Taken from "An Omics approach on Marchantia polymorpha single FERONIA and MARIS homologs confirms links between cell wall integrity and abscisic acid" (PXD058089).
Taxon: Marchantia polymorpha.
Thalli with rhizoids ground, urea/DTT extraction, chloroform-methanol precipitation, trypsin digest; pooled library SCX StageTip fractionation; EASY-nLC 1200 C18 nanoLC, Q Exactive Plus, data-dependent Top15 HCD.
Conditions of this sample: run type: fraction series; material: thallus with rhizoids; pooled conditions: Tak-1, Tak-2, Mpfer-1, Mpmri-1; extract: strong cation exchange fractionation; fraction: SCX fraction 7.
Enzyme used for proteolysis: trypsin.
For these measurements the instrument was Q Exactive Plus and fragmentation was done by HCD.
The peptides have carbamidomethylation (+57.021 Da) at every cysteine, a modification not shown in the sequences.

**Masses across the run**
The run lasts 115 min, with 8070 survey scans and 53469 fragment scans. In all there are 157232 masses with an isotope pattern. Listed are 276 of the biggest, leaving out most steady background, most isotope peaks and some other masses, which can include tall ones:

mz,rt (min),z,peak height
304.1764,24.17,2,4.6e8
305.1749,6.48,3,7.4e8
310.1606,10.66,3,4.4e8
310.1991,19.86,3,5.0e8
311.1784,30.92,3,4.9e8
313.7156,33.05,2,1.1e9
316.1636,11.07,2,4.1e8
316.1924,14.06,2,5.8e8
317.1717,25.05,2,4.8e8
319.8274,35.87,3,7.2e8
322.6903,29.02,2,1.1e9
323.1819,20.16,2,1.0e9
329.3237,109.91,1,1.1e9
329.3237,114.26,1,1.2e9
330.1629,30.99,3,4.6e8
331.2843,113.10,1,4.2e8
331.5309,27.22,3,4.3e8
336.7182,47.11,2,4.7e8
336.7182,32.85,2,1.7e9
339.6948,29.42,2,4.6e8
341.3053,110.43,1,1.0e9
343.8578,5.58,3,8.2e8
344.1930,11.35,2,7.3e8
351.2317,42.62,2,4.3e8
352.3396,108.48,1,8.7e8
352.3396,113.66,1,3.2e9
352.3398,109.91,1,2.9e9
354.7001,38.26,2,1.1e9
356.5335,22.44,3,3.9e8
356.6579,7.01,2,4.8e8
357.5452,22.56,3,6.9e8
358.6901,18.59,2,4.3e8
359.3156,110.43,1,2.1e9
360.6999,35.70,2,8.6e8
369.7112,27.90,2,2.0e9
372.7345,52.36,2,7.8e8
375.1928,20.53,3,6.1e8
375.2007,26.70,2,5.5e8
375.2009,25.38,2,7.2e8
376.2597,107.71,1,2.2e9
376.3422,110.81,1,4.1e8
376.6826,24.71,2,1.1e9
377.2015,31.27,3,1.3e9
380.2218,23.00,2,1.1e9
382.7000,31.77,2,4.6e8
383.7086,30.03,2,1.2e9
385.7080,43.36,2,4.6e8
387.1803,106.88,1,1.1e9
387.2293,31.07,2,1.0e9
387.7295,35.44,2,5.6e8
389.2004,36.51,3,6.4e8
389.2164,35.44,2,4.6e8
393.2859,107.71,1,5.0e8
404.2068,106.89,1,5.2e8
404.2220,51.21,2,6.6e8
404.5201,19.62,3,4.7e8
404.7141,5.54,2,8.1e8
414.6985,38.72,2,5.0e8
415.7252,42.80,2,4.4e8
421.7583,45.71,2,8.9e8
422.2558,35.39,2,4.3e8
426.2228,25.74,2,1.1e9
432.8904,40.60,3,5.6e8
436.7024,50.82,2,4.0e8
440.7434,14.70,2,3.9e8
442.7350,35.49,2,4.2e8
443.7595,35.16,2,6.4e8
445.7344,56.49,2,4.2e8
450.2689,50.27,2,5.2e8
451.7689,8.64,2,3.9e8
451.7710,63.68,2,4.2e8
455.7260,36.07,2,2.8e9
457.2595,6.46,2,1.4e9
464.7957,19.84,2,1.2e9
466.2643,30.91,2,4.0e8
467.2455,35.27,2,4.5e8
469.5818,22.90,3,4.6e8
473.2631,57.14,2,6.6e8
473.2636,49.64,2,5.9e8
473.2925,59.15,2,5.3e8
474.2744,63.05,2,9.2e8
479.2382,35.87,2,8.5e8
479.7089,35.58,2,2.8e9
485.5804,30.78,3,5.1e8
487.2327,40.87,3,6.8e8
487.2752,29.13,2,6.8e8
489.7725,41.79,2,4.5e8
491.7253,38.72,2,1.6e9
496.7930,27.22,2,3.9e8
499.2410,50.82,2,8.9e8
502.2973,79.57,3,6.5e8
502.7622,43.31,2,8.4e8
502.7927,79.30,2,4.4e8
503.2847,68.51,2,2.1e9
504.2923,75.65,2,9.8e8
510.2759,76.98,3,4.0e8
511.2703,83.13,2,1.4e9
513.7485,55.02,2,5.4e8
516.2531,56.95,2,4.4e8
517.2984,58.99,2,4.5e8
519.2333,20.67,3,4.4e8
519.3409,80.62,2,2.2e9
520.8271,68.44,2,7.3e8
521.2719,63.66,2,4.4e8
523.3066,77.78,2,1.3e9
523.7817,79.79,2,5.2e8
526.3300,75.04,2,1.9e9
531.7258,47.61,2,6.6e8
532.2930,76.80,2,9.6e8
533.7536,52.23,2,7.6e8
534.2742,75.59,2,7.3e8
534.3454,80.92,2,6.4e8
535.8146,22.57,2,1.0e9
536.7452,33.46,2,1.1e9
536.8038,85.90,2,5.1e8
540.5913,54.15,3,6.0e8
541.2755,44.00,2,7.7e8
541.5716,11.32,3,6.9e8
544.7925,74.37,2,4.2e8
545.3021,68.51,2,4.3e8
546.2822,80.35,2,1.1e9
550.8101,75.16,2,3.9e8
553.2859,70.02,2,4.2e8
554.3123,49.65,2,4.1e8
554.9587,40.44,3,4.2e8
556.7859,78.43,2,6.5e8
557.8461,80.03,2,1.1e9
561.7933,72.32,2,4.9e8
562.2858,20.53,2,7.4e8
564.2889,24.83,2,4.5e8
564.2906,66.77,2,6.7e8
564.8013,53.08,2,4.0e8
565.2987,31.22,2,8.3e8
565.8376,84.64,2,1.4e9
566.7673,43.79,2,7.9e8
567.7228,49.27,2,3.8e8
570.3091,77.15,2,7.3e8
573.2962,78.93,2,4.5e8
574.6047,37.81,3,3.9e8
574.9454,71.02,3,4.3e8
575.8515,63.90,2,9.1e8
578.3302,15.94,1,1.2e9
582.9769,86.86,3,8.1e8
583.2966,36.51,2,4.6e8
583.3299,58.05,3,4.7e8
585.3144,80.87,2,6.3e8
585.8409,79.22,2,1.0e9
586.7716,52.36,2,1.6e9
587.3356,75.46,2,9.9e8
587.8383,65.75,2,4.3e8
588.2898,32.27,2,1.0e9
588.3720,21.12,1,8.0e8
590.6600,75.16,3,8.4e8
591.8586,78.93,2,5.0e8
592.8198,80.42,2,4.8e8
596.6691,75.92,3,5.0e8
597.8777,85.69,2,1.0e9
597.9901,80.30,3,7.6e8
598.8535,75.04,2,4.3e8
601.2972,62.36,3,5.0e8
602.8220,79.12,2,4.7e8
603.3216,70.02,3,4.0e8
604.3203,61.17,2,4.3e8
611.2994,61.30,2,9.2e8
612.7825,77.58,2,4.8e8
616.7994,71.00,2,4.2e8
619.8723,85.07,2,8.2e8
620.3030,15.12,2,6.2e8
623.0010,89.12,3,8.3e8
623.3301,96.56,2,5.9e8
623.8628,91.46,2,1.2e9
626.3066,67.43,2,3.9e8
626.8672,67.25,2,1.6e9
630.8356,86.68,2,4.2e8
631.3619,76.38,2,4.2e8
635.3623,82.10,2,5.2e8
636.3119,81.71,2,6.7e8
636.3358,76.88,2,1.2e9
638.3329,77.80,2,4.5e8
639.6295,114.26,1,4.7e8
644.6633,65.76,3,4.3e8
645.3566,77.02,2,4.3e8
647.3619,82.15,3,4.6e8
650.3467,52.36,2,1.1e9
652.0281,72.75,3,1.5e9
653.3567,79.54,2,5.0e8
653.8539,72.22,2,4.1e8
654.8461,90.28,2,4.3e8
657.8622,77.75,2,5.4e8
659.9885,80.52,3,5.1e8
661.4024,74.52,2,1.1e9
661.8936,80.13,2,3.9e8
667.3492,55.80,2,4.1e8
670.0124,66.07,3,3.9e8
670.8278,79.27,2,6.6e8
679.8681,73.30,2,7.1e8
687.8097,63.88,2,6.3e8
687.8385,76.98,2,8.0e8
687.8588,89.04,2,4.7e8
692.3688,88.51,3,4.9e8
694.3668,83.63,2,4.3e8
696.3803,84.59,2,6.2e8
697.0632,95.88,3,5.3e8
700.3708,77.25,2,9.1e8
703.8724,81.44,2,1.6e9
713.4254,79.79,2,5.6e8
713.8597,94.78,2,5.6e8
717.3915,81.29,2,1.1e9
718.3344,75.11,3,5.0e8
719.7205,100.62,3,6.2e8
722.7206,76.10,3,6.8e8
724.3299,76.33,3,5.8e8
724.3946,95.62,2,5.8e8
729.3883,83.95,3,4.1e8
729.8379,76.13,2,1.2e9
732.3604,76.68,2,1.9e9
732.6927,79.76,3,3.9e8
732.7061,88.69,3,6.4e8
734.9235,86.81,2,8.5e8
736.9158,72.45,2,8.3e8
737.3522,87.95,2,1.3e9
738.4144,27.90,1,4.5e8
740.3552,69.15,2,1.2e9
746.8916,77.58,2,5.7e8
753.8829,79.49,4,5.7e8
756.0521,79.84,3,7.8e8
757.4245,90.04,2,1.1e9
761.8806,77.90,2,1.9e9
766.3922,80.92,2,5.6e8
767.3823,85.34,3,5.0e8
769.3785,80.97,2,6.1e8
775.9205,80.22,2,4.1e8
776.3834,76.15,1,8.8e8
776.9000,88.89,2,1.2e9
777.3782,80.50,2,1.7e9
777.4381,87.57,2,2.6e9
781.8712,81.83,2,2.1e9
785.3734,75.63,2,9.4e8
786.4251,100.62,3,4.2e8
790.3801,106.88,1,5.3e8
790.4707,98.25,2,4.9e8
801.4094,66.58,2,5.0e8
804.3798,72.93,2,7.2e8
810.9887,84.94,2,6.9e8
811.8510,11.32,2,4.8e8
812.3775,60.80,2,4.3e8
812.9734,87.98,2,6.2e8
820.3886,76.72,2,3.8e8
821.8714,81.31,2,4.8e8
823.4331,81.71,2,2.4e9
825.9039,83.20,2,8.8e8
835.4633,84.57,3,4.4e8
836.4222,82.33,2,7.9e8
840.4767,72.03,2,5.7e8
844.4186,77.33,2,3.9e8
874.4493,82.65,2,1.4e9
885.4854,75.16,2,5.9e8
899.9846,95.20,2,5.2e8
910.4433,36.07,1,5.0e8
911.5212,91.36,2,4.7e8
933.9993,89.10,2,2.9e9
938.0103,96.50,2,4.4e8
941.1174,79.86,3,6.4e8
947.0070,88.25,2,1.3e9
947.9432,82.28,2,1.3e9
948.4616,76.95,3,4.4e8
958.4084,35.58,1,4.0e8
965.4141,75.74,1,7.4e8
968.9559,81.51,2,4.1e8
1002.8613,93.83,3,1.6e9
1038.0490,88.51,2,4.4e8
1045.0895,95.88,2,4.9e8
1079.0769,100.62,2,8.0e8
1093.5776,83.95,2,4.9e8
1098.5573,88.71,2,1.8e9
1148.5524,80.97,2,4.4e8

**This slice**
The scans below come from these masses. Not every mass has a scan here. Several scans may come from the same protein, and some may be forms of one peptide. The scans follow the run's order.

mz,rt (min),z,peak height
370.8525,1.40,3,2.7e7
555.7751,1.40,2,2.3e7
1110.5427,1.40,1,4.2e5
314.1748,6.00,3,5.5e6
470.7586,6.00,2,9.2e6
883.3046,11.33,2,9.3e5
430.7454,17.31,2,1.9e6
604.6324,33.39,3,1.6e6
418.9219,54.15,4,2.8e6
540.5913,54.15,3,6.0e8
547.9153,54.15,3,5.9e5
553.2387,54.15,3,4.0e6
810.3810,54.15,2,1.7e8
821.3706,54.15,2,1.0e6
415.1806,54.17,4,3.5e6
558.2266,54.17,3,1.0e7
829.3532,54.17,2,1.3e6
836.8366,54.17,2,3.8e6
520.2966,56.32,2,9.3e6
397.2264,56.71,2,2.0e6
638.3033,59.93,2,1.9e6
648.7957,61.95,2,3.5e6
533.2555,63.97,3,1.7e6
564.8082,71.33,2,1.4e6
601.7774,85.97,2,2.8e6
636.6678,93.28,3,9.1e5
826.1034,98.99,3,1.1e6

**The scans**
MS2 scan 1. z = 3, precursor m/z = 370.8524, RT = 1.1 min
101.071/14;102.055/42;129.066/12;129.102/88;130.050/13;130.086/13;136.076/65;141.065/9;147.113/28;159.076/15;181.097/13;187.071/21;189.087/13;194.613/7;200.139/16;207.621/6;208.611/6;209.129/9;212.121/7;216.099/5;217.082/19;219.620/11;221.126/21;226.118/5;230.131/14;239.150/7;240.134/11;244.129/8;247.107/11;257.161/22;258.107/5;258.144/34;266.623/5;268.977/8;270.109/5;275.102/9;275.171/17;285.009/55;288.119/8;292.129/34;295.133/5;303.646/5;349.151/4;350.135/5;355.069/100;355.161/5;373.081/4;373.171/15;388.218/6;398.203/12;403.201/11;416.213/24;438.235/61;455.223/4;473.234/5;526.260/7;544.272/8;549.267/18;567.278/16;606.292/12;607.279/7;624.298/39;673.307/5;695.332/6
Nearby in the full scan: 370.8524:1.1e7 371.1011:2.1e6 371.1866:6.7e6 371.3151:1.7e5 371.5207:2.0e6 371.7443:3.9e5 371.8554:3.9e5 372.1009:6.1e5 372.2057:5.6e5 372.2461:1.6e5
Marked peaks:
mz,ion
147.11,y(1)
275.17,y(2)
438.24,y(3)
219.62,y(3)++
567.28,y(4)
624.30,y(5)
695.33,y(6)
200.14,b(2)
416.21,b(4)
208.61,b(4)++
244.13,b(5)++
544.27,b(6)
673.31,b(7)
129.10,y(1)-H2O
130.09,y(1)-NH3
257.16,y(2)-H2O
258.14,y(2)-NH3
549.27,y(4)-H2O
606.29,y(5)-H2O
303.65,y(5)-H2O++
398.20,b(4)-H2O
526.26,b(6)-H2O
388.22,a(4)
258.11,internal EAG
270.11,internal SEA-H2O
288.12,internal SEA
350.14,internal GEY
101.07,immonium Q
102.06,immonium E
136.08,immonium Y
Candidates, best first:
1) AKSEAGEYQK, high, 99%
From: 40S ribosomal protein S6 (AXG93_4316s1390, A0A176VUQ7)

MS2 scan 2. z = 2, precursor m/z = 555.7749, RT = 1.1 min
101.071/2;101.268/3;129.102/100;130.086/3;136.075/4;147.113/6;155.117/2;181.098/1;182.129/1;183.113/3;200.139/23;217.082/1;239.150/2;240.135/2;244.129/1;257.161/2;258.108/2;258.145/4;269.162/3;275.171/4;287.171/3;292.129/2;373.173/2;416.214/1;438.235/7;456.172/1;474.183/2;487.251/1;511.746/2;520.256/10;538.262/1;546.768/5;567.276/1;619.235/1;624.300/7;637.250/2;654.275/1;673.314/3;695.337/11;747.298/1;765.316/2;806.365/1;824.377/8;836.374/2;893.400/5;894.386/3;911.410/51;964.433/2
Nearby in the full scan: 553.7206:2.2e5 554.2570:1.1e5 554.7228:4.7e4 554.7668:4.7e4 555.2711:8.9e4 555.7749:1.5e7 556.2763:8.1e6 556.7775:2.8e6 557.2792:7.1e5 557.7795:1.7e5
Same neutral mass as scan 1, at another charge and at about the same time. The peaks in common include that scan's b(5)++, b(7), y(1), y(2), y(3), y(4), y(5) and y(6).
Marked peaks:
mz,ion
147.11,y(1)
275.17,y(2)
438.24,y(3)
567.28,y(4)
624.30,y(5)
695.34,y(6)
824.38,y(7)
911.41,y(8)
520.26,y(9)++
200.14,b(2)
287.17,b(3)
416.21,b(4)
487.25,b(5)
244.13,b(5)++
673.31,b(7)
836.37,b(8)
964.43,b(9)
129.10,y(1)-H2O
130.09,y(1)-NH3
257.16,y(2)-H2O
258.15,y(2)-NH3
806.37,y(7)-H2O
893.40,y(8)-H2O
894.39,y(8)-NH3
511.75,y(9)-NH3++
182.13,b(2)-H2O
183.11,b(2)-NH3
269.16,b(3)-H2O
546.77,precursor-H2O++
217.08,internal SE
258.11,internal EAG
292.13,internal YQ
101.07,immonium Q
136.08,immonium Y
Candidates, best first:
1) AKSEAGEYQK, high, 99%
From: 40S ribosomal protein S6 (AXG93_4316s1390, A0A176VUQ7)

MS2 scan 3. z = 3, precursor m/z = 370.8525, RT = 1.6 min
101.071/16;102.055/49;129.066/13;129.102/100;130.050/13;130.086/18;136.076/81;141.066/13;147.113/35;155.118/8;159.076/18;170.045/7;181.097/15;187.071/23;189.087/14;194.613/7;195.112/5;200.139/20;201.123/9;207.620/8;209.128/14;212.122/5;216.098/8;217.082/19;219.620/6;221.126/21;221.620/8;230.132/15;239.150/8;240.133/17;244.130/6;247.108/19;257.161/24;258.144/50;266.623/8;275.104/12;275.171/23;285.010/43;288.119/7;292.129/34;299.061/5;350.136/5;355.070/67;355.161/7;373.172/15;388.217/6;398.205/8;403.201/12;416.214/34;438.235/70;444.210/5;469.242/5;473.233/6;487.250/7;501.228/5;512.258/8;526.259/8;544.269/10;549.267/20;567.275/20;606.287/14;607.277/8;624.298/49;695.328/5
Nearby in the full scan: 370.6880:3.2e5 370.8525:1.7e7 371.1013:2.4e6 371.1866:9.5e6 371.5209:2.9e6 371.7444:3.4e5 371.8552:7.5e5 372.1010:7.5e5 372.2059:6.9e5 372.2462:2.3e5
The same precursor as scan 1. The peaks in common include scan 1's b(6), y(1), y(2), y(3), y(3)++, y(4), y(5) and y(6).
Marked peaks:
mz,ion
147.11,y(1)
275.17,y(2)
438.24,y(3)
219.62,y(3)++
567.28,y(4)
624.30,y(5)
695.33,y(6)
200.14,b(2)
416.21,b(4)
487.25,b(5)
244.13,b(5)++
544.27,b(6)
129.10,y(1)-H2O
130.09,y(1)-NH3
257.16,y(2)-H2O
258.14,y(2)-NH3
549.27,y(4)-H2O
606.29,y(5)-H2O
607.28,y(5)-NH3
398.21,b(4)-H2O
469.24,b(5)-H2O
526.26,b(6)-H2O
388.22,a(4)
129.07,internal AG
159.08,internal GE-CO
187.07,internal GE
189.09,internal SE-CO
217.08,internal SE
288.12,internal SEA
292.13,internal YQ
350.14,internal GEY
101.07,immonium Q
102.06,immonium E
136.08,immonium Y
Candidates, best first:
1) AKSEAGEYQK, high, 99%
From: 40S ribosomal protein S6 (AXG93_4316s1390, A0A176VUQ7)

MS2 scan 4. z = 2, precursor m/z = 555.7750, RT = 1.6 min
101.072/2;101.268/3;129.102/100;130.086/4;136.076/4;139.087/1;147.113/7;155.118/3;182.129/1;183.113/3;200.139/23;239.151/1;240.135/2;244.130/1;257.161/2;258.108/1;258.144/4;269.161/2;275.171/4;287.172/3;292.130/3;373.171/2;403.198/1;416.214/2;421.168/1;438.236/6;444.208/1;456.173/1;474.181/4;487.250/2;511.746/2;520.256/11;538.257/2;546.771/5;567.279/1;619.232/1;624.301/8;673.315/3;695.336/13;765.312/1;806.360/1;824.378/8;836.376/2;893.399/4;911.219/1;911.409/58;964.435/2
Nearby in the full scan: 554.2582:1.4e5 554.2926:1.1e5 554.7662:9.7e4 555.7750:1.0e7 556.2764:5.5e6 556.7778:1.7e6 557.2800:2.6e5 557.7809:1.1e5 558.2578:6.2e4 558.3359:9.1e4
The same neutral mass as scan 1, at another charge. Recurring here: that scan's b(5)++, b(7), y(1), y(2), y(3), y(4), y(5) and y(6).
Marked peaks:
mz,ion
147.11,y(1)
275.17,y(2)
438.24,y(3)
567.28,y(4)
624.30,y(5)
695.34,y(6)
824.38,y(7)
911.41,y(8)
520.26,y(9)++
200.14,b(2)
287.17,b(3)
416.21,b(4)
487.25,b(5)
244.13,b(5)++
673.32,b(7)
836.38,b(8)
964.44,b(9)
129.10,y(1)-H2O
130.09,y(1)-NH3
257.16,y(2)-H2O
258.14,y(2)-NH3
806.36,y(7)-H2O
893.40,y(8)-H2O
511.75,y(9)-NH3++
182.13,b(2)-H2O
183.11,b(2)-NH3
269.16,b(3)-H2O
546.77,precursor-H2O++
258.11,internal EAG
292.13,internal YQ
101.07,immonium Q
136.08,immonium Y
Candidates, best first:
1) AKSEAGEYQK, high, 99%
From: 40S ribosomal protein S6 (AXG93_4316s1390, A0A176VUQ7)

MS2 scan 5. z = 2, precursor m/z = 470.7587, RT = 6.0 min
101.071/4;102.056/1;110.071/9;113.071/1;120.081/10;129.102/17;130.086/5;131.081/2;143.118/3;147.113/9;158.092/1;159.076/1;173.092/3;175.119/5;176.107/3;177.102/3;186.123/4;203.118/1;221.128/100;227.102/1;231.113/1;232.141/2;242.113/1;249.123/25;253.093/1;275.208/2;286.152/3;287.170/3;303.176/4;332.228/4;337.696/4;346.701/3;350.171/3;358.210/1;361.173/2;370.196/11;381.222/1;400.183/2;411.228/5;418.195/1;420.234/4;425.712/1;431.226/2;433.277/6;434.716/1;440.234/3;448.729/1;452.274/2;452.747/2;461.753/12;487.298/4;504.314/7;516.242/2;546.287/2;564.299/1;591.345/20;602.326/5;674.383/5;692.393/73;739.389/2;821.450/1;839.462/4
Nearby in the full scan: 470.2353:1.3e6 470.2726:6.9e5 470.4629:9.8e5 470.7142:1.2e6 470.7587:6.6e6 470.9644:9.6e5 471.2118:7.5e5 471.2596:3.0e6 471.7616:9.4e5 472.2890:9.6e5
Marked peaks:
mz,ion
147.11,y(1)
275.21,y(2)
332.23,y(3)
433.28,y(4)
504.31,y(5)
591.35,y(6)
692.39,y(7)
346.70,y(7)++
839.46,y(8)
420.23,y(8)++
249.12,b(2)
350.17,b(3)
129.10,y(1)-H2O
130.09,y(1)-NH3
287.17,y(6)-H2O++
674.38,y(7)-H2O
337.70,y(7)-H2O++
821.45,y(8)-H2O
411.23,y(8)-H2O++
231.11,b(2)-H2O
221.13,a(2)
461.75,precursor-H2O++
131.08,internal SA-CO
159.08,internal SA
173.09,internal AT
186.12,internal GK
358.21,internal ATGK
361.17,internal TSAT
120.08,immonium F
Candidates, best first:
1) TFTSATGKK, high, 99%
From: 40S ribosomal protein S6 (AXG93_4316s1390, A0A176VUQ7)

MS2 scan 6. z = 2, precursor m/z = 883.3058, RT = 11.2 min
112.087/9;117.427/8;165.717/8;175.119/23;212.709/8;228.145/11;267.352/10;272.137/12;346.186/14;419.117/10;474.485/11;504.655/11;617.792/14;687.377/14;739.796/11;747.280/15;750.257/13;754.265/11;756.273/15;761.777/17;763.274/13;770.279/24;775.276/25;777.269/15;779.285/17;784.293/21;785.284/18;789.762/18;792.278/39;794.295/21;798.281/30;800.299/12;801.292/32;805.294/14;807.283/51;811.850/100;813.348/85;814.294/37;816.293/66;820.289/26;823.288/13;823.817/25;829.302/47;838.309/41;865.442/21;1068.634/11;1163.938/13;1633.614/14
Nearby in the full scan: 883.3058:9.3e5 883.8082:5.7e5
Marked peaks: none made
Candidates, best first: none found

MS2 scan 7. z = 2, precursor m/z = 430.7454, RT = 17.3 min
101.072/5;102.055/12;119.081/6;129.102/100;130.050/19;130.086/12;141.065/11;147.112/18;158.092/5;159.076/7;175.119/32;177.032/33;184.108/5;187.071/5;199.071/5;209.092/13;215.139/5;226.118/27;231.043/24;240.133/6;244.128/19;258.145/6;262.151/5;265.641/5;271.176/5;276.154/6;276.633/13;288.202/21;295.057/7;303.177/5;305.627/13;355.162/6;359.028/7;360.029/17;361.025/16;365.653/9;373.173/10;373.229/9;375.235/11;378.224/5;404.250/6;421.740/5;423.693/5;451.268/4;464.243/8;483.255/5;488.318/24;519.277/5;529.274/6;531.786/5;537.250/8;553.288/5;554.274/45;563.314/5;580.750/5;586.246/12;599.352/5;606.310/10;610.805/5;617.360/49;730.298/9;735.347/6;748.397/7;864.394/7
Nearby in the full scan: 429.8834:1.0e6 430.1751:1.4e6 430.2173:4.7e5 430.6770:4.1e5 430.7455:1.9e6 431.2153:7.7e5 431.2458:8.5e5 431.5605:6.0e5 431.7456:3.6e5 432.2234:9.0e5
Marked peaks:
mz,ion
175.12,y(1)
262.15,y(2)
375.24,y(3)
488.32,y(4)
617.36,y(5)
373.23,y(6)++
244.13,b(2)
373.17,b(3)
158.09,y(1)-NH3
226.12,b(2)-H2O
355.16,b(3)-H2O
421.74,precursor-H2O++
102.06,immonium E
Candidates, best first:
1) DKEILSR, fairly high, 90%

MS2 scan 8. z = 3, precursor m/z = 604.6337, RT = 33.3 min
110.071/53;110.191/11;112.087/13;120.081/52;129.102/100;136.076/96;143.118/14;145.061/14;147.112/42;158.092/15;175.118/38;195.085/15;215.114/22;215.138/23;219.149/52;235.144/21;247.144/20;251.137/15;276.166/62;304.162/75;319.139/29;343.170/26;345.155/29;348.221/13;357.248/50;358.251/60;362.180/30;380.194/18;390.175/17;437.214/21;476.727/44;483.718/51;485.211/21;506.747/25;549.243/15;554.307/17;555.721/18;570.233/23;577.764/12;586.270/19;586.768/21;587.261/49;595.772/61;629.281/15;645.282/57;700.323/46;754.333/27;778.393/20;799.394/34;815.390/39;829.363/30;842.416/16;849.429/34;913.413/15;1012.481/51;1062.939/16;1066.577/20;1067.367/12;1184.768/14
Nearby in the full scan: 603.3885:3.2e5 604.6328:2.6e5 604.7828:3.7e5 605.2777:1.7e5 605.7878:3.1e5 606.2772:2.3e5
Marked peaks: none made
Candidates, best first: unassigned

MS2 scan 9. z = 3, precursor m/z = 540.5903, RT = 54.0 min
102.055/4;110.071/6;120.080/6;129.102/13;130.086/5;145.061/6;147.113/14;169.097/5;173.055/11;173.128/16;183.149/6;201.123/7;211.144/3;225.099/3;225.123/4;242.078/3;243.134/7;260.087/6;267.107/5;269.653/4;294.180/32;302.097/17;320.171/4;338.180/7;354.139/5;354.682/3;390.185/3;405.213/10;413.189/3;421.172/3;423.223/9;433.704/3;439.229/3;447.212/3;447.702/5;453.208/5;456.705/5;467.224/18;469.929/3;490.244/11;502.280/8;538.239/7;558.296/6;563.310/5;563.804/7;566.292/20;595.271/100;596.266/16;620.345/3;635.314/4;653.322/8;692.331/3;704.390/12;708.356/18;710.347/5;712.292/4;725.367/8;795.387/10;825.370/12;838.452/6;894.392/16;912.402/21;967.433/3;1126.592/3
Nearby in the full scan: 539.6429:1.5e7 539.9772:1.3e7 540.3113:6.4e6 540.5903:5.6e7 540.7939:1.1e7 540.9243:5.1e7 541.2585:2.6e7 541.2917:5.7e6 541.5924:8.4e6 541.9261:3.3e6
Marked peaks:
mz,ion
147.11,y(1)
294.18,y(2)
423.22,y(3)
595.27,y(5)
708.36,y(6)
354.68,y(6)++
795.39,y(7)
967.43,y(9)
201.12,b(2)
338.18,b(3)
467.22,b(4)
566.29,b(5)
653.32,b(6)
710.35,b(7)
825.37,b(8)
413.19,b(8)++
912.40,b(9)
456.71,b(9)++
129.10,y(1)-H2O
130.09,y(1)-NH3
405.21,y(3)-H2O
320.17,b(3)-H2O
635.31,b(6)-H2O
692.33,b(7)-H2O
894.39,b(9)-H2O
447.70,b(9)-H2O++
173.13,a(2)
439.23,a(4)
145.06,internal SG
173.06,internal GD
225.10,internal SH
242.08,internal SGD-H2O
260.09,internal SGD
267.11,internal HE
302.10,internal GDE
354.14,internal SHE
453.21,internal SHEV
102.06,immonium E
110.07,immonium H
120.08,immonium F
Candidates, best first:
1) LSHEVSGDSLGDEFK, high, 99%
From: 40S ribosomal protein S6 (AXG93_4316s1390, A0A176VUQ7)

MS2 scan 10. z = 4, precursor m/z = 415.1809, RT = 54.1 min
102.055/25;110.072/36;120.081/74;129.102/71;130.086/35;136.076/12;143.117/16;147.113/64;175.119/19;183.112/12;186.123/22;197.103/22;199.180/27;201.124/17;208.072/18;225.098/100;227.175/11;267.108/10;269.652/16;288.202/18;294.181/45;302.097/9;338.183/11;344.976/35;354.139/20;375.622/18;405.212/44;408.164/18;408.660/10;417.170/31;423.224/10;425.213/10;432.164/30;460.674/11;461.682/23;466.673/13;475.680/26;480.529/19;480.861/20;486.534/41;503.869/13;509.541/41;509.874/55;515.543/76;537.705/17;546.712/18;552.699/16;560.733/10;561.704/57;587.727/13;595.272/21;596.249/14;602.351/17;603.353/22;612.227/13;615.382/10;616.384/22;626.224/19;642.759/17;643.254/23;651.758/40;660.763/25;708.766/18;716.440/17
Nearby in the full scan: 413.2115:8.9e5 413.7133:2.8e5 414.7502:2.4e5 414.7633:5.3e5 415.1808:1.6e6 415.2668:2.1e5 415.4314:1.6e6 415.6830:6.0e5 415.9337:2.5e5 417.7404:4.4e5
Relative to scan 9, this peptide measures about 37.95 Da heavier. Recurring here: scan 9's b(2), b(3), y(1), y(2), y(3) and y(5). Shifted by that mass, divided by the ion's charge: scan 9's b(8)++ to 432.16, b(9)++ to 475.68.
Marked peaks:
mz,ion
147.11,y(1)
294.18,y(2)
423.22,y(3)
595.27,y(5)
546.71,y(10)++
596.25,y(11)++
660.76,y(12)++
486.53,y(13)+++
515.54,y(14)+++
201.12,b(2)
338.18,b(3)
432.16,b(8)++
475.68,b(9)++
560.73,b(11)++
129.10,y(1)-H2O
130.09,y(1)-NH3
405.21,y(3)-H2O
537.71,y(10)-H2O++
587.73,y(11)-NH3++
651.76,y(12)-H2O++
183.11,b(2)-H2O
466.67,b(9)-H2O++
197.10,internal SH-CO
225.10,internal SH
267.11,internal HE
302.10,internal GDE
354.14,internal SHE
102.06,immonium E
110.07,immonium H
120.08,immonium F
Candidates, best first:
1) LSHEVSGDSLGDEFK + a calcium ion in place of two protons (+37.947 Da) (site open), fairly high, 90%
From: 40S ribosomal protein S6 (AXG93_4316s1390, A0A176VUQ7)

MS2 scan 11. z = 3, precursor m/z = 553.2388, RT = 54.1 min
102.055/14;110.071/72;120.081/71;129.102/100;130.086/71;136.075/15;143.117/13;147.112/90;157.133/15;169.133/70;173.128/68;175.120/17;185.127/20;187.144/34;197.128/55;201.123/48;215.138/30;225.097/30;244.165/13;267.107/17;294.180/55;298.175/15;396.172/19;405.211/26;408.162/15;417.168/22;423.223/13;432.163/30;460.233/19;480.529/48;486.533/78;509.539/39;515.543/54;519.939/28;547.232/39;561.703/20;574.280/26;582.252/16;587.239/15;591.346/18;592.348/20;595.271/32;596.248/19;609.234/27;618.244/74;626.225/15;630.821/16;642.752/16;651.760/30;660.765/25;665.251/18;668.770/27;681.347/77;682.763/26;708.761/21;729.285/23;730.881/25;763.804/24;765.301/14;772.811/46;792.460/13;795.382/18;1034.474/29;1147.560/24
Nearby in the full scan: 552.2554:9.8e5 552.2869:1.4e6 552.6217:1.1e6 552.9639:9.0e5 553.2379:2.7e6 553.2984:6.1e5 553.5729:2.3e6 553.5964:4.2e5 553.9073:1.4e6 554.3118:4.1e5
Same neutral mass as scan 10, in a different charge state and at about the same time. Recurring here: scan 10's y(1), y(2), y(3), y(5), y(11)++, y(12)++, y(13)+++ and y(14)+++.
Marked peaks:
mz,ion
147.11,y(1)
294.18,y(2)
423.22,y(3)
595.27,y(5)
795.38,y(7)
596.25,y(11)++
660.77,y(12)++
486.53,y(13)+++
772.81,y(14)++
515.54,y(14)+++
201.12,b(2)
432.16,b(8)++
618.24,b(12)++
682.76,b(13)++
129.10,y(1)-H2O
130.09,y(1)-NH3
405.21,y(3)-H2O
587.24,y(11)-H2O++
651.76,y(12)-H2O++
763.80,y(14)-H2O++
609.23,b(12)-H2O++
173.13,a(2)
547.23,precursor-H2O+++
225.10,internal SH
267.11,internal HE
102.06,immonium E
110.07,immonium H
120.08,immonium F
Candidates, best first:
1) LSHEVSGDSLGDEFK + a calcium ion in place of two protons (+37.947 Da) (site open), fairly high, 90%
From: 40S ribosomal protein S6 (AXG93_4316s1390, A0A176VUQ7)

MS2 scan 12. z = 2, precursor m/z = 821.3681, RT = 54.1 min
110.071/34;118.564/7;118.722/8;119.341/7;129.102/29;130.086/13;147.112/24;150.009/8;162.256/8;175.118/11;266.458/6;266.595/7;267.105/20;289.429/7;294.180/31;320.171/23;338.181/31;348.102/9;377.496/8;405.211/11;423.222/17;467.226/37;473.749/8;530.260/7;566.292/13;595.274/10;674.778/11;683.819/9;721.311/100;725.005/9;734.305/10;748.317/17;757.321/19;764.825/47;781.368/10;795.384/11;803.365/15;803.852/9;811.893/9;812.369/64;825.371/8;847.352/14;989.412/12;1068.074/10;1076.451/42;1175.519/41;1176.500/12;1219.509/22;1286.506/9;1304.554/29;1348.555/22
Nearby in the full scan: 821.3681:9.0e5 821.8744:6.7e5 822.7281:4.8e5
Relative to scan 9, this peptide measures about 21.97 Da heavier. The peaks in common include scan 9's b(3), b(4), b(5), y(1), y(2), y(3), y(5) and y(7). Moved by the same mass: that scan's b(8) to 847.35, y(9) to 989.41.
Marked peaks:
mz,ion
147.11,y(1)
294.18,y(2)
423.22,y(3)
595.27,y(5)
795.38,y(7)
989.41,y(9)
1076.45,y(10)
1175.52,y(11)
1304.55,y(12)
721.31,y(13)++
764.83,y(14)++
338.18,b(3)
467.23,b(4)
566.29,b(5)
847.35,b(8)
1219.51,b(12)
1348.56,b(13)
674.78,b(13)++
748.32,b(14)++
129.10,y(1)-H2O
130.09,y(1)-NH3
405.21,y(3)-H2O
320.17,b(3)-H2O
812.37,precursor-H2O++
267.11,internal HE
110.07,immonium H
Candidates, best first:
1) LSHEVSGDSLGDEFK with a sodium ion in place of a proton (+21.982 Da) (unlocalised), fairly high, 90%
From: 40S ribosomal protein S6 (AXG93_4316s1390, A0A176VUQ7)

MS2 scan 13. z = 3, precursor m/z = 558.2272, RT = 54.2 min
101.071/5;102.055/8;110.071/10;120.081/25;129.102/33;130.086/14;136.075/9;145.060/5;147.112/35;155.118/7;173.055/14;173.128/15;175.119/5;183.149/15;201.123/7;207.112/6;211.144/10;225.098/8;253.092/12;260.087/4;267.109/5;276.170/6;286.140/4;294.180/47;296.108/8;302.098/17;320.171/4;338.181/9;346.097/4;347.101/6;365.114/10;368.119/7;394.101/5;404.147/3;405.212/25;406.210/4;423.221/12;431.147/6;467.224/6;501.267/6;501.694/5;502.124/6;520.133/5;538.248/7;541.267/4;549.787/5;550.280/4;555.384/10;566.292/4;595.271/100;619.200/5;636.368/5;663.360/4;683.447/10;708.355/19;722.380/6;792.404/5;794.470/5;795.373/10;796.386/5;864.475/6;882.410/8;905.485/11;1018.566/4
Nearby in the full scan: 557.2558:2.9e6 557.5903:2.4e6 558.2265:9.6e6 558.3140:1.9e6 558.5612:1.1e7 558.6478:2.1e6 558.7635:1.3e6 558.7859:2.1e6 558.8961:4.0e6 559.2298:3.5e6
Against scan 9, this peptide measures about 52.91 Da heavier. Shared peaks include scan 9's b(2), b(3), y(1), y(2), y(3), y(5) and y(6). Moved by the same mass: that scan's b(4) to 520.13, b(5) to 619.20.
Marked peaks:
mz,ion
147.11,y(1)
294.18,y(2)
423.22,y(3)
538.25,y(4)
595.27,y(5)
708.36,y(6)
201.12,b(2)
338.18,b(3)
520.13,b(4)
619.20,b(5)
129.10,y(1)-H2O
130.09,y(1)-NH3
276.17,y(2)-H2O
405.21,y(3)-H2O
320.17,b(3)-H2O
502.12,b(4)-H2O
173.13,a(2)
145.06,internal SG
173.06,internal GD
225.10,internal SH
260.09,internal SGD
286.14,internal LGD
302.10,internal GDE
102.06,immonium E
110.07,immonium H
120.08,immonium F
Candidates, best first:
1) LSHEVSGDSLGDEFK + an iron(III) ion in place of three protons (+52.911 Da) (site open), fairly high, 90%
From: 40S ribosomal protein S6 (AXG93_4316s1390, A0A176VUQ7)

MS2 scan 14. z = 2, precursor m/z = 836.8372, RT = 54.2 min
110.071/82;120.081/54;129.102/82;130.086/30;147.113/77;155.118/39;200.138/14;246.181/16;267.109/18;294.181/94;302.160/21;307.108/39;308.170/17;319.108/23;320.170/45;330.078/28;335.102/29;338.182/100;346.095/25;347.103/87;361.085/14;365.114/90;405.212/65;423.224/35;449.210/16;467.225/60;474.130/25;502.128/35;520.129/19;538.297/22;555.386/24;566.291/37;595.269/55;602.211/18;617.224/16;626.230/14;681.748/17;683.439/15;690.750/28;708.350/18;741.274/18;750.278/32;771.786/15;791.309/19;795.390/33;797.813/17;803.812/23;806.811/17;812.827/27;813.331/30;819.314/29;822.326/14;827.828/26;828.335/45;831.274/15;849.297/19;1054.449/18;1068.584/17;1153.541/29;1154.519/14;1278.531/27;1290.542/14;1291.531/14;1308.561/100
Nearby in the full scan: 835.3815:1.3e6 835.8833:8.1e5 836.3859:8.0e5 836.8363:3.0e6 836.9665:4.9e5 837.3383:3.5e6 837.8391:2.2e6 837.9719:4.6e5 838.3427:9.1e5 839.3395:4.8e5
The same neutral mass as scan 13, in a different charge state and at about the same time. Shared peaks include scan 13's b(3), b(4), y(1), y(2), y(3), y(5) and y(6).
Marked peaks:
mz,ion
147.11,y(1)
294.18,y(2)
423.22,y(3)
595.27,y(5)
708.35,y(6)
795.39,y(7)
1054.45,y(10)
1153.54,y(11)
338.18,b(3)
520.13,b(4)
129.10,y(1)-H2O
130.09,y(1)-NH3
405.21,y(3)-H2O
771.79,y(14)-NH3++
320.17,b(3)-H2O
502.13,b(4)-H2O
827.83,precursor-H2O++
828.34,precursor-NH3++
110.07,immonium H
120.08,immonium F
Candidates, best first:
1) LSHEVSGDSLGDEFK with an iron(III) ion in place of three protons (+52.911 Da); the site is not settled, fairly high, 90%
From: 40S ribosomal protein S6 (AXG93_4316s1390, A0A176VUQ7)

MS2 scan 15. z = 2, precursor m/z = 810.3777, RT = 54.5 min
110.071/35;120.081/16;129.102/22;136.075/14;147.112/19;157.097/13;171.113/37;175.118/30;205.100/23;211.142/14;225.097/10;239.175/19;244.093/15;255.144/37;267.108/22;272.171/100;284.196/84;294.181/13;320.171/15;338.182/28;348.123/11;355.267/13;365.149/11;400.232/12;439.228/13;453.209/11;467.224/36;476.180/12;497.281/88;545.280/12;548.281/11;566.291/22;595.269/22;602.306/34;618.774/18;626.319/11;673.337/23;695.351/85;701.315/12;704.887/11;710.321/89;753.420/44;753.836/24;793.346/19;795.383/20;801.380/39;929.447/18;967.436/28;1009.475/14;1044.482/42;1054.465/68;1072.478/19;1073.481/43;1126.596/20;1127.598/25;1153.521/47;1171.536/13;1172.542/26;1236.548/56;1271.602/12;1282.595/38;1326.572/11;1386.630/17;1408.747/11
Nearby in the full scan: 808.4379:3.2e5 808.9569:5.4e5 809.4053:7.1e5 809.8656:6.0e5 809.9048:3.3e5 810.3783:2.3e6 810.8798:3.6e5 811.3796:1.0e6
The same neutral mass as scan 9, at another charge. Shared peaks include scan 9's b(3), b(4), b(5), y(1), y(2), y(5), y(7) and y(9).
Marked peaks:
mz,ion
147.11,y(1)
294.18,y(2)
595.27,y(5)
795.38,y(7)
967.44,y(9)
1054.47,y(10)
1153.52,y(11)
1282.60,y(12)
710.32,y(13)++
753.84,y(14)++
338.18,b(3)
467.22,b(4)
566.29,b(5)
1326.57,b(13)
129.10,y(1)-H2O
701.32,y(13)-H2O++
320.17,b(3)-H2O
548.28,b(5)-H2O
439.23,a(4)
801.38,precursor-H2O++
453.21,internal SHEV
110.07,immonium H
120.08,immonium F
Candidates, best first:
1) LSHEVSGDSLGDEFK, high, 99%
From: 40S ribosomal protein S6 (AXG93_4316s1390, A0A176VUQ7)
Looks chimeric with: VALVYGQM(+15.99)NEPPGAR [z=2] - b(2) 171.11, y(1) 175.12, b(3) 284.20, y(4) 400.23, y(5) 497.28, y(6) 626.32, y(10) 1072.48

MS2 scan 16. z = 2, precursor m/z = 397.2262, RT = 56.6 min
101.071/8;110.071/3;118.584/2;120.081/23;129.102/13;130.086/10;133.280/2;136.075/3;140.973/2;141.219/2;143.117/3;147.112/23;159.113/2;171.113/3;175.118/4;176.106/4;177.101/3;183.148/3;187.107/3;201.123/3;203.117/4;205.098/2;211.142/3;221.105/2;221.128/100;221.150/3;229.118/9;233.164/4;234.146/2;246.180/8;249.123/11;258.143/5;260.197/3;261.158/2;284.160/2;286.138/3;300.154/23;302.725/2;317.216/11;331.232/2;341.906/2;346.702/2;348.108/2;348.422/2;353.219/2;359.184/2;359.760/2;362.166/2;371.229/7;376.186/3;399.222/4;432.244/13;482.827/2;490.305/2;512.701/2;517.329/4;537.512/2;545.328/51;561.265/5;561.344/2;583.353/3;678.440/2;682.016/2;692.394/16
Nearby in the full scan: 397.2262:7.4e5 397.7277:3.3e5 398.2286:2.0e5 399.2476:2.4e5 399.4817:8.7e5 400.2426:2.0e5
Marked peaks:
mz,ion
147.11,y(1)
246.18,y(2)
317.22,y(3)
432.24,y(4)
545.33,y(5)
692.39,y(6)
346.70,y(6)++
249.12,b(2)
129.10,y(1)-H2O
130.09,y(1)-NH3
221.13,a(2)
143.12,internal AV-CO
171.11,internal AV
201.12,internal LD-CO
229.12,internal LD
233.16,internal FL-CO
261.16,internal FL
286.14,internal DAV
300.15,internal LDA
376.19,internal FLD
399.22,internal LDAV
120.08,immonium F
Candidates, best first:
1) TFLDAVK, high, 99%
From: Fe2OG dioxygenase domain-containing protein (AXG93_2062s1210, A0A176VE63)

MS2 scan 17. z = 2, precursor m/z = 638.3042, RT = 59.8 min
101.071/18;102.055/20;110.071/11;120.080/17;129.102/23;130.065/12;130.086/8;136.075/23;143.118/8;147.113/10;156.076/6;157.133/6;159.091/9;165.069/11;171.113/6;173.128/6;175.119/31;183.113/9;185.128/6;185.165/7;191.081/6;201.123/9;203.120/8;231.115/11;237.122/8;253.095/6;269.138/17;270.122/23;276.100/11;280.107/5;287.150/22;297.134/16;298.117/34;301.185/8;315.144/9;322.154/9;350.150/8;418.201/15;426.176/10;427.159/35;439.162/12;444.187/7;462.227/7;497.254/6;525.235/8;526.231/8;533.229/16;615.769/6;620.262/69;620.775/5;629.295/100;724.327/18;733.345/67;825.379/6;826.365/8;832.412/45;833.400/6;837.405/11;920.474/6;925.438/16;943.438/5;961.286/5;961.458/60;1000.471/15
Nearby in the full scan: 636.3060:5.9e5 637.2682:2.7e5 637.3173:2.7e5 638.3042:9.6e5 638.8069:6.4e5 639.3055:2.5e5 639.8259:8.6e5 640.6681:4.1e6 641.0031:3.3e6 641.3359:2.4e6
Marked peaks:
mz,ion
175.12,y(1)
418.20,y(3)
533.23,y(4)
620.26,y(5)
733.35,y(6)
832.41,y(7)
961.46,y(8)
315.14,b(2)
444.19,b(3)
943.44,y(8)-H2O
297.13,b(2)-H2O
298.12,b(2)-NH3
426.18,b(3)-H2O
427.16,b(3)-NH3
526.23,b(4)-NH3
101.07,a(1)
287.15,a(2)
629.30,precursor-H2O++
173.13,internal LS-CO
183.11,internal LS-H2O
201.12,internal LS
102.06,immonium E
159.09,immonium W
Candidates, best first:
1) QWEVLSDNER, high, 99%
From: Uncharacterized protein (AXG93_2318s1180, A0A176VQ02)

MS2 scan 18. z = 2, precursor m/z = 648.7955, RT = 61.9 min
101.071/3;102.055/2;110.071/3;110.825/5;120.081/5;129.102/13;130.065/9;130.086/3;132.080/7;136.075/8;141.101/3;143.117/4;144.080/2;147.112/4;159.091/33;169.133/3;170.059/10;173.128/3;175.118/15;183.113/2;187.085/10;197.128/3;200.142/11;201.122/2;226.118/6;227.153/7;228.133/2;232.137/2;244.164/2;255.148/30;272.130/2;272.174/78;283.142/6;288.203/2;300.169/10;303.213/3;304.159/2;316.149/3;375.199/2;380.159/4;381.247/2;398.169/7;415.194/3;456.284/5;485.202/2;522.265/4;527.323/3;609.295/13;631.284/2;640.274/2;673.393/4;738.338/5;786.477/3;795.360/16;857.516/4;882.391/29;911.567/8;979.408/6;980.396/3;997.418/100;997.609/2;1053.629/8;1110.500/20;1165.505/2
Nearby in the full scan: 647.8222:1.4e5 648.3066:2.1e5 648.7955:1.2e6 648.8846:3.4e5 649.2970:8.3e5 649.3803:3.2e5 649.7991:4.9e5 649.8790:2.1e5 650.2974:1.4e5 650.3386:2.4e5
Marked peaks:
mz,ion
175.12,y(1)
304.16,y(2)
375.20,y(3)
522.27,y(4)
609.30,y(5)
738.34,y(6)
795.36,y(7)
882.39,y(8)
997.42,y(9)
1110.50,y(10)
300.17,b(2)
415.19,b(3)
979.41,y(9)-H2O
980.40,y(9)-NH3
272.17,a(2)
640.27,precursor-NH3++
316.15,internal IDS
102.06,immonium E
120.08,immonium F
159.09,immonium W
Candidates, best first:
1) WIDSGESFAER, high, 99%
From: Uncharacterized protein (AXG93_2318s1180, A0A176VQ02)

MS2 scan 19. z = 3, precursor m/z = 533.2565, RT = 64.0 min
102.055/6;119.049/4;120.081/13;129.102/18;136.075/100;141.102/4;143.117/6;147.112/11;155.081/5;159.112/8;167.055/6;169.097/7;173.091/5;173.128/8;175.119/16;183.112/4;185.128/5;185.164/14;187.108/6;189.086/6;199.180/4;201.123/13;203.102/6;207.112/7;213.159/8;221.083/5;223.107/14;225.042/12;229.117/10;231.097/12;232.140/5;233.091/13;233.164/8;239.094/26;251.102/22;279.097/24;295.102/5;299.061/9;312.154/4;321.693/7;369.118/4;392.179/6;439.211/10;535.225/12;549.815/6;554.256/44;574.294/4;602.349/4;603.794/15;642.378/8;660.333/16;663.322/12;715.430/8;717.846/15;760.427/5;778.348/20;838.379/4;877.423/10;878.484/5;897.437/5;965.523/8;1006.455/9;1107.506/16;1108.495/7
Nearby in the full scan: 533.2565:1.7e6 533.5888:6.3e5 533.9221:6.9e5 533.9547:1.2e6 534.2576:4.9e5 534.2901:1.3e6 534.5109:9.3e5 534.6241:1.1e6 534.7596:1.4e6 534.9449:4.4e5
Marked peaks:
mz,ion
175.12,y(1)
535.23,y(4)
663.32,y(5)
778.35,y(6)
877.42,y(7)
439.21,y(7)++
1006.46,y(8)
1107.51,y(9)
554.26,y(9)++
603.79,y(10)++
660.33,y(11)++
717.85,y(12)++
279.10,b(2)
392.18,b(3)
251.10,a(2)
173.13,internal VT-CO
183.11,internal VT-H2O
185.16,internal LV-CO
201.12,internal VT
203.10,internal TE-CO
213.16,internal LV
229.12,internal DL
231.10,internal TE
102.06,immonium E
136.08,immonium Y
Candidates, best first:
1) YDLVTEVDKACER, high, 99%
From: Inositol-phosphate phosphatase (AXG93_154s1770, A0A176VJX1)

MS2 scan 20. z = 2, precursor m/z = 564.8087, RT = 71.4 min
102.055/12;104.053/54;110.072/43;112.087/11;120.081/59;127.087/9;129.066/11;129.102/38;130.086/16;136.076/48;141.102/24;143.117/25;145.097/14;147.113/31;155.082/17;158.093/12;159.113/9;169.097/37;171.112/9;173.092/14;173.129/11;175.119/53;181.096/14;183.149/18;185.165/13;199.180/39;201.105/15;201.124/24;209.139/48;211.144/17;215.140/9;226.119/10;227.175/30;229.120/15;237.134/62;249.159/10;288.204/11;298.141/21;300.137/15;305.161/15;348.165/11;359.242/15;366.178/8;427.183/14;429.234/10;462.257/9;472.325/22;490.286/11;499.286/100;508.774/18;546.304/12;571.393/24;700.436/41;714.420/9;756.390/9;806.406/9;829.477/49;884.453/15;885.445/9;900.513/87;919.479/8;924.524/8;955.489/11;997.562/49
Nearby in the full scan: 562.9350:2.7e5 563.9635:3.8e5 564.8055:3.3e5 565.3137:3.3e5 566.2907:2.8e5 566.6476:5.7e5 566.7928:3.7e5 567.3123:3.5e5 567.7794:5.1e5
Marked peaks:
mz,ion
175.12,y(1)
288.20,y(2)
359.24,y(3)
472.33,y(4)
571.39,y(5)
700.44,y(6)
829.48,y(7)
900.51,y(8)
997.56,y(9)
499.29,y(9)++
300.14,b(3)
158.09,y(1)-NH3
490.29,y(9)-H2O++
201.11,a(2)
298.14,internal PAE
427.18,internal PAEE
102.06,immonium E
104.05,immonium M
112.09,immonium R-NH3
Candidates, best first:
1) MPAEEVIALR, high, 99%
From: RNA helicase (Mp_1g06750, A0AAF6AMB0)

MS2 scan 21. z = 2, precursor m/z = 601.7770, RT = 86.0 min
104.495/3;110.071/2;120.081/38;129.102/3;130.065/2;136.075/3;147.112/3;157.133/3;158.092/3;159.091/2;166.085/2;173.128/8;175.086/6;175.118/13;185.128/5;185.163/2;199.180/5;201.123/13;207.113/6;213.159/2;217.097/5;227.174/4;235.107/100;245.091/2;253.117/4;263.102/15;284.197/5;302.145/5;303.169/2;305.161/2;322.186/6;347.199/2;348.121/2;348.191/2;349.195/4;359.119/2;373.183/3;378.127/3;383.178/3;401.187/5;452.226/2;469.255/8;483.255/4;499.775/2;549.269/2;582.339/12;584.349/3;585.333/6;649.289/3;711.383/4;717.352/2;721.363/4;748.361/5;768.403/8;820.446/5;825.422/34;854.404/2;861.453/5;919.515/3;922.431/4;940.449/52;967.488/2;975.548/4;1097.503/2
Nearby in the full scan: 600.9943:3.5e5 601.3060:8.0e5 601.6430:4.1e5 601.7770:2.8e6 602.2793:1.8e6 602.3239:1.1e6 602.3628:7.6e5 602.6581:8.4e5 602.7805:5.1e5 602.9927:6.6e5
Marked peaks:
mz,ion
175.12,y(1)
322.19,y(2)
469.26,y(3)
582.34,y(4)
711.38,y(5)
768.40,y(6)
825.42,y(7)
940.45,y(8)
263.10,b(2)
378.13,b(3)
158.09,y(1)-NH3
305.16,y(2)-NH3
452.23,y(3)-NH3
922.43,y(8)-H2O
245.09,b(2)-H2O
235.11,a(2)
359.12,internal DGGE
120.08,immonium F
Candidates, best first:
1) DFDGGELFFR, high, 99%
From: Fe2OG dioxygenase domain-containing protein (AXG93_2062s1210, A0A176VE63)

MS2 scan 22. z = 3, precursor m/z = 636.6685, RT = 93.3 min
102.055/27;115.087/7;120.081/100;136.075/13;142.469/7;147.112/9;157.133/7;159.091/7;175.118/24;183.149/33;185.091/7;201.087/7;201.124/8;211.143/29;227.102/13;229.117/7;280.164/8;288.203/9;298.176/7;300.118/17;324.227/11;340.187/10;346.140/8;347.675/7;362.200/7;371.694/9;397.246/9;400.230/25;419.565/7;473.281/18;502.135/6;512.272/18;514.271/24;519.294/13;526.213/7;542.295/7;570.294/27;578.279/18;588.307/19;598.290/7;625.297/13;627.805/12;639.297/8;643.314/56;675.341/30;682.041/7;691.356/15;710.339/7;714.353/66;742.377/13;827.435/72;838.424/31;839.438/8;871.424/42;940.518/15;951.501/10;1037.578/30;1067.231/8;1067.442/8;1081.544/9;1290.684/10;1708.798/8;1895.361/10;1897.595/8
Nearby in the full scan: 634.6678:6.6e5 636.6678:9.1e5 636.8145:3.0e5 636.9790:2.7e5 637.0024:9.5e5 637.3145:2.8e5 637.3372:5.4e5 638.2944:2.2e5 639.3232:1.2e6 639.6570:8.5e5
Marked peaks:
mz,ion
175.12,y(1)
400.23,y(3)
514.27,y(4)
714.35,y(6)
827.44,y(7)
940.52,y(8)
1037.58,y(9)
519.29,y(9)++
185.09,b(2)
298.18,b(3)
397.25,b(4)
512.27,b(5)
643.31,b(6)
742.38,b(7)
871.42,b(8)
1081.54,b(10)
280.16,b(3)-H2O
625.30,b(6)-H2O
183.15,internal PI-CO
201.09,internal AE
201.12,internal SI
211.14,internal PI
227.10,internal EP
229.12,internal VE
324.23,internal PIL
340.19,internal EPI
346.14,internal VDM
102.06,immonium E
Candidates, best first:
1) PSIVDMVEPILAENPQR, high, 99%
From: Uncharacterized protein (AXG93_2318s1180, A0A176VQ02)

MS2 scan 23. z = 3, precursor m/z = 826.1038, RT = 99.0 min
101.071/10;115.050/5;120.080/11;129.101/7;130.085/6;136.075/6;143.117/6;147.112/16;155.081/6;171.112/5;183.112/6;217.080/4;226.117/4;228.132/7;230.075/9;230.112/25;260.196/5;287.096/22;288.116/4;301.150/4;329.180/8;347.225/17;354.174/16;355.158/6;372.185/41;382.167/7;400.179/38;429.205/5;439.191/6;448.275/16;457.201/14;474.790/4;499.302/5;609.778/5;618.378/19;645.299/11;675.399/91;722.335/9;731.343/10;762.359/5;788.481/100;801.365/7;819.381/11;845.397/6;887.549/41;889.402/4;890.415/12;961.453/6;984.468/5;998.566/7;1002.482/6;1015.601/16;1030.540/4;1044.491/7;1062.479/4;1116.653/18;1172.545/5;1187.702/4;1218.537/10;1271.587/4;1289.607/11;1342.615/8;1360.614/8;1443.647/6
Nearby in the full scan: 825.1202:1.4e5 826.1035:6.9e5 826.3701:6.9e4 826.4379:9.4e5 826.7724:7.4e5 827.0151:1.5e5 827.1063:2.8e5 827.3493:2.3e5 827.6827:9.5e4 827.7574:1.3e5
Marked peaks:
mz,ion
147.11,y(1)
260.20,y(2)
347.23,y(3)
448.28,y(4)
618.38,y(6)
675.40,y(7)
788.48,y(8)
887.55,y(9)
1015.60,y(10)
1116.65,y(11)
1187.70,y(12)
115.05,b(2)
230.08,b(3)
287.10,b(4)
400.18,b(5)
457.20,b(6)
889.40,b(10)
1002.48,b(11)
1360.61,b(15)
129.10,y(1)-H2O
130.09,y(1)-NH3
499.30,y(10)-H2O++
1030.54,y(21)-NH3++
382.17,b(5)-H2O
439.19,b(6)-H2O
984.47,b(11)-H2O
1271.59,b(14)-H2O
1342.62,b(15)-H2O
372.19,a(5)
429.21,a(6)
143.12,internal GI-CO
155.08,internal GP
171.11,internal GI
217.08,internal TD
228.13,internal QV
230.11,internal TQ
288.12,internal TDA
301.15,internal ATQ
329.18,internal TQV
101.07,immonium Q
120.08,immonium F
Candidates, best first:
1) GGDGIGPSFTLTDAATQVLGGLTSIK, high, 99%
From: Lipocalin/cytosolic fatty-acid binding domain-containing protein (AXG93_2817s1340, A0A176W2R7)

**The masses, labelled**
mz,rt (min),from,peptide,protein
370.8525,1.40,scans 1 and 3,AKSEAGEYQK,40S ribosomal protein S6 (A0A176VUQ7)
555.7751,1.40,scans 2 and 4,AKSEAGEYQK,40S ribosomal protein S6 (A0A176VUQ7)
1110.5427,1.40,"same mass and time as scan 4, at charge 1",AKSEAGEYQK,40S ribosomal protein S6 (A0A176VUQ7)
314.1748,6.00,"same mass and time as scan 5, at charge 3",TFTSATGKK,40S ribosomal protein S6 (A0A176VUQ7)
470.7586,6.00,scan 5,TFTSATGKK,40S ribosomal protein S6 (A0A176VUQ7)
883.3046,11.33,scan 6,not assigned,-
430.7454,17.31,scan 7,DKEILSR,-
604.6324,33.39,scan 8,not assigned,-
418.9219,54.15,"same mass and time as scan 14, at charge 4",LSHEVSGDSLGDEFK with an iron(III) ion in place of three protons (+52.911 Da); the site is not settled,40S ribosomal protein S6 (A0A176VUQ7)
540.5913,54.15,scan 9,LSHEVSGDSLGDEFK,40S ribosomal protein S6 (A0A176VUQ7)
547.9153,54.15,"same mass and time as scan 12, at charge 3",LSHEVSGDSLGDEFK with a sodium ion in place of a proton (+21.982 Da); the site is not settled,40S ribosomal protein S6 (A0A176VUQ7)
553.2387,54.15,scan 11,LSHEVSGDSLGDEFK with a calcium ion in place of two protons (+37.947 Da); the site is not settled,40S ribosomal protein S6 (A0A176VUQ7)
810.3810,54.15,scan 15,LSHEVSGDSLGDEFK,40S ribosomal protein S6 (A0A176VUQ7)
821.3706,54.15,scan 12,"LSHEVSGDSLGDEFK plus a sodium ion in place of a proton (+21.982 Da), site not determined",40S ribosomal protein S6 (A0A176VUQ7)
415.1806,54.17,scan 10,"LSHEVSGDSLGDEFK plus a calcium ion in place of two protons (+37.947 Da), site not determined",40S ribosomal protein S6 (A0A176VUQ7)
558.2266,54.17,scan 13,LSHEVSGDSLGDEFK with an iron(III) ion in place of three protons (+52.911 Da); the site is not settled,40S ribosomal protein S6 (A0A176VUQ7)
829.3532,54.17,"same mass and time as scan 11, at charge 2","LSHEVSGDSLGDEFK, carrying a calcium ion in place of two protons (+37.947 Da) at an undetermined site",40S ribosomal protein S6 (A0A176VUQ7)
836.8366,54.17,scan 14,"LSHEVSGDSLGDEFK, carrying an iron(III) ion in place of three protons (+52.911 Da) at an undetermined site",40S ribosomal protein S6 (A0A176VUQ7)
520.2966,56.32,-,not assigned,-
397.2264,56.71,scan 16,TFLDAVK,Fe2OG dioxygenase domain-containing protein (A0A176VE63)
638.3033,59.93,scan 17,QWEVLSDNER,Uncharacterized protein (A0A176VQ02)
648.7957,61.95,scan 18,WIDSGESFAER,Uncharacterized protein (A0A176VQ02)
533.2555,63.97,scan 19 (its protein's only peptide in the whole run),YDLVTEVDKACER,Inositol-phosphate phosphatase (A0A176VJX1) (rests on one peptide)
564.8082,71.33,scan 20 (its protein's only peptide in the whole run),MPAEEVIALR,RNA helicase (A0AAF6AMB0) (rests on one peptide)
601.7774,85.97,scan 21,DFDGGELFFR,Fe2OG dioxygenase domain-containing protein (A0A176VE63)
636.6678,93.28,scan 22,PSIVDMVEPILAENPQR,Uncharacterized protein (A0A176VQ02)
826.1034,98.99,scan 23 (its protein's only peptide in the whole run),GGDGIGPSFTLTDAATQVLGGLTSIK,Lipocalin/cytosolic fatty-acid binding domain-containing protein (A0A176W2R7) (rests on one peptide)

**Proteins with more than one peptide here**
- Scans 1, 2, 3, 4, 5, 9, 10, 11, 12, 13, 14 and 15: 3 peptides of 40S ribosomal protein S6 (AXG93_4316s1390, A0A176VUQ7). These scans cover residues 66-80, 199-207 and 240-249 of its 282 residues.
- Scans 16 and 21: 2 peptides of Fe2OG dioxygenase domain-containing protein (AXG93_2062s1210, A0A176VE63). These scans cover residues 150-156 and 332-341 of its 436 residues.
- Scans 17, 18 and 22: 3 peptides of Uncharacterized protein (AXG93_2318s1180, A0A176VQ02). These scans cover residues 38-54, 90-99 and 188-198 of its 367 residues.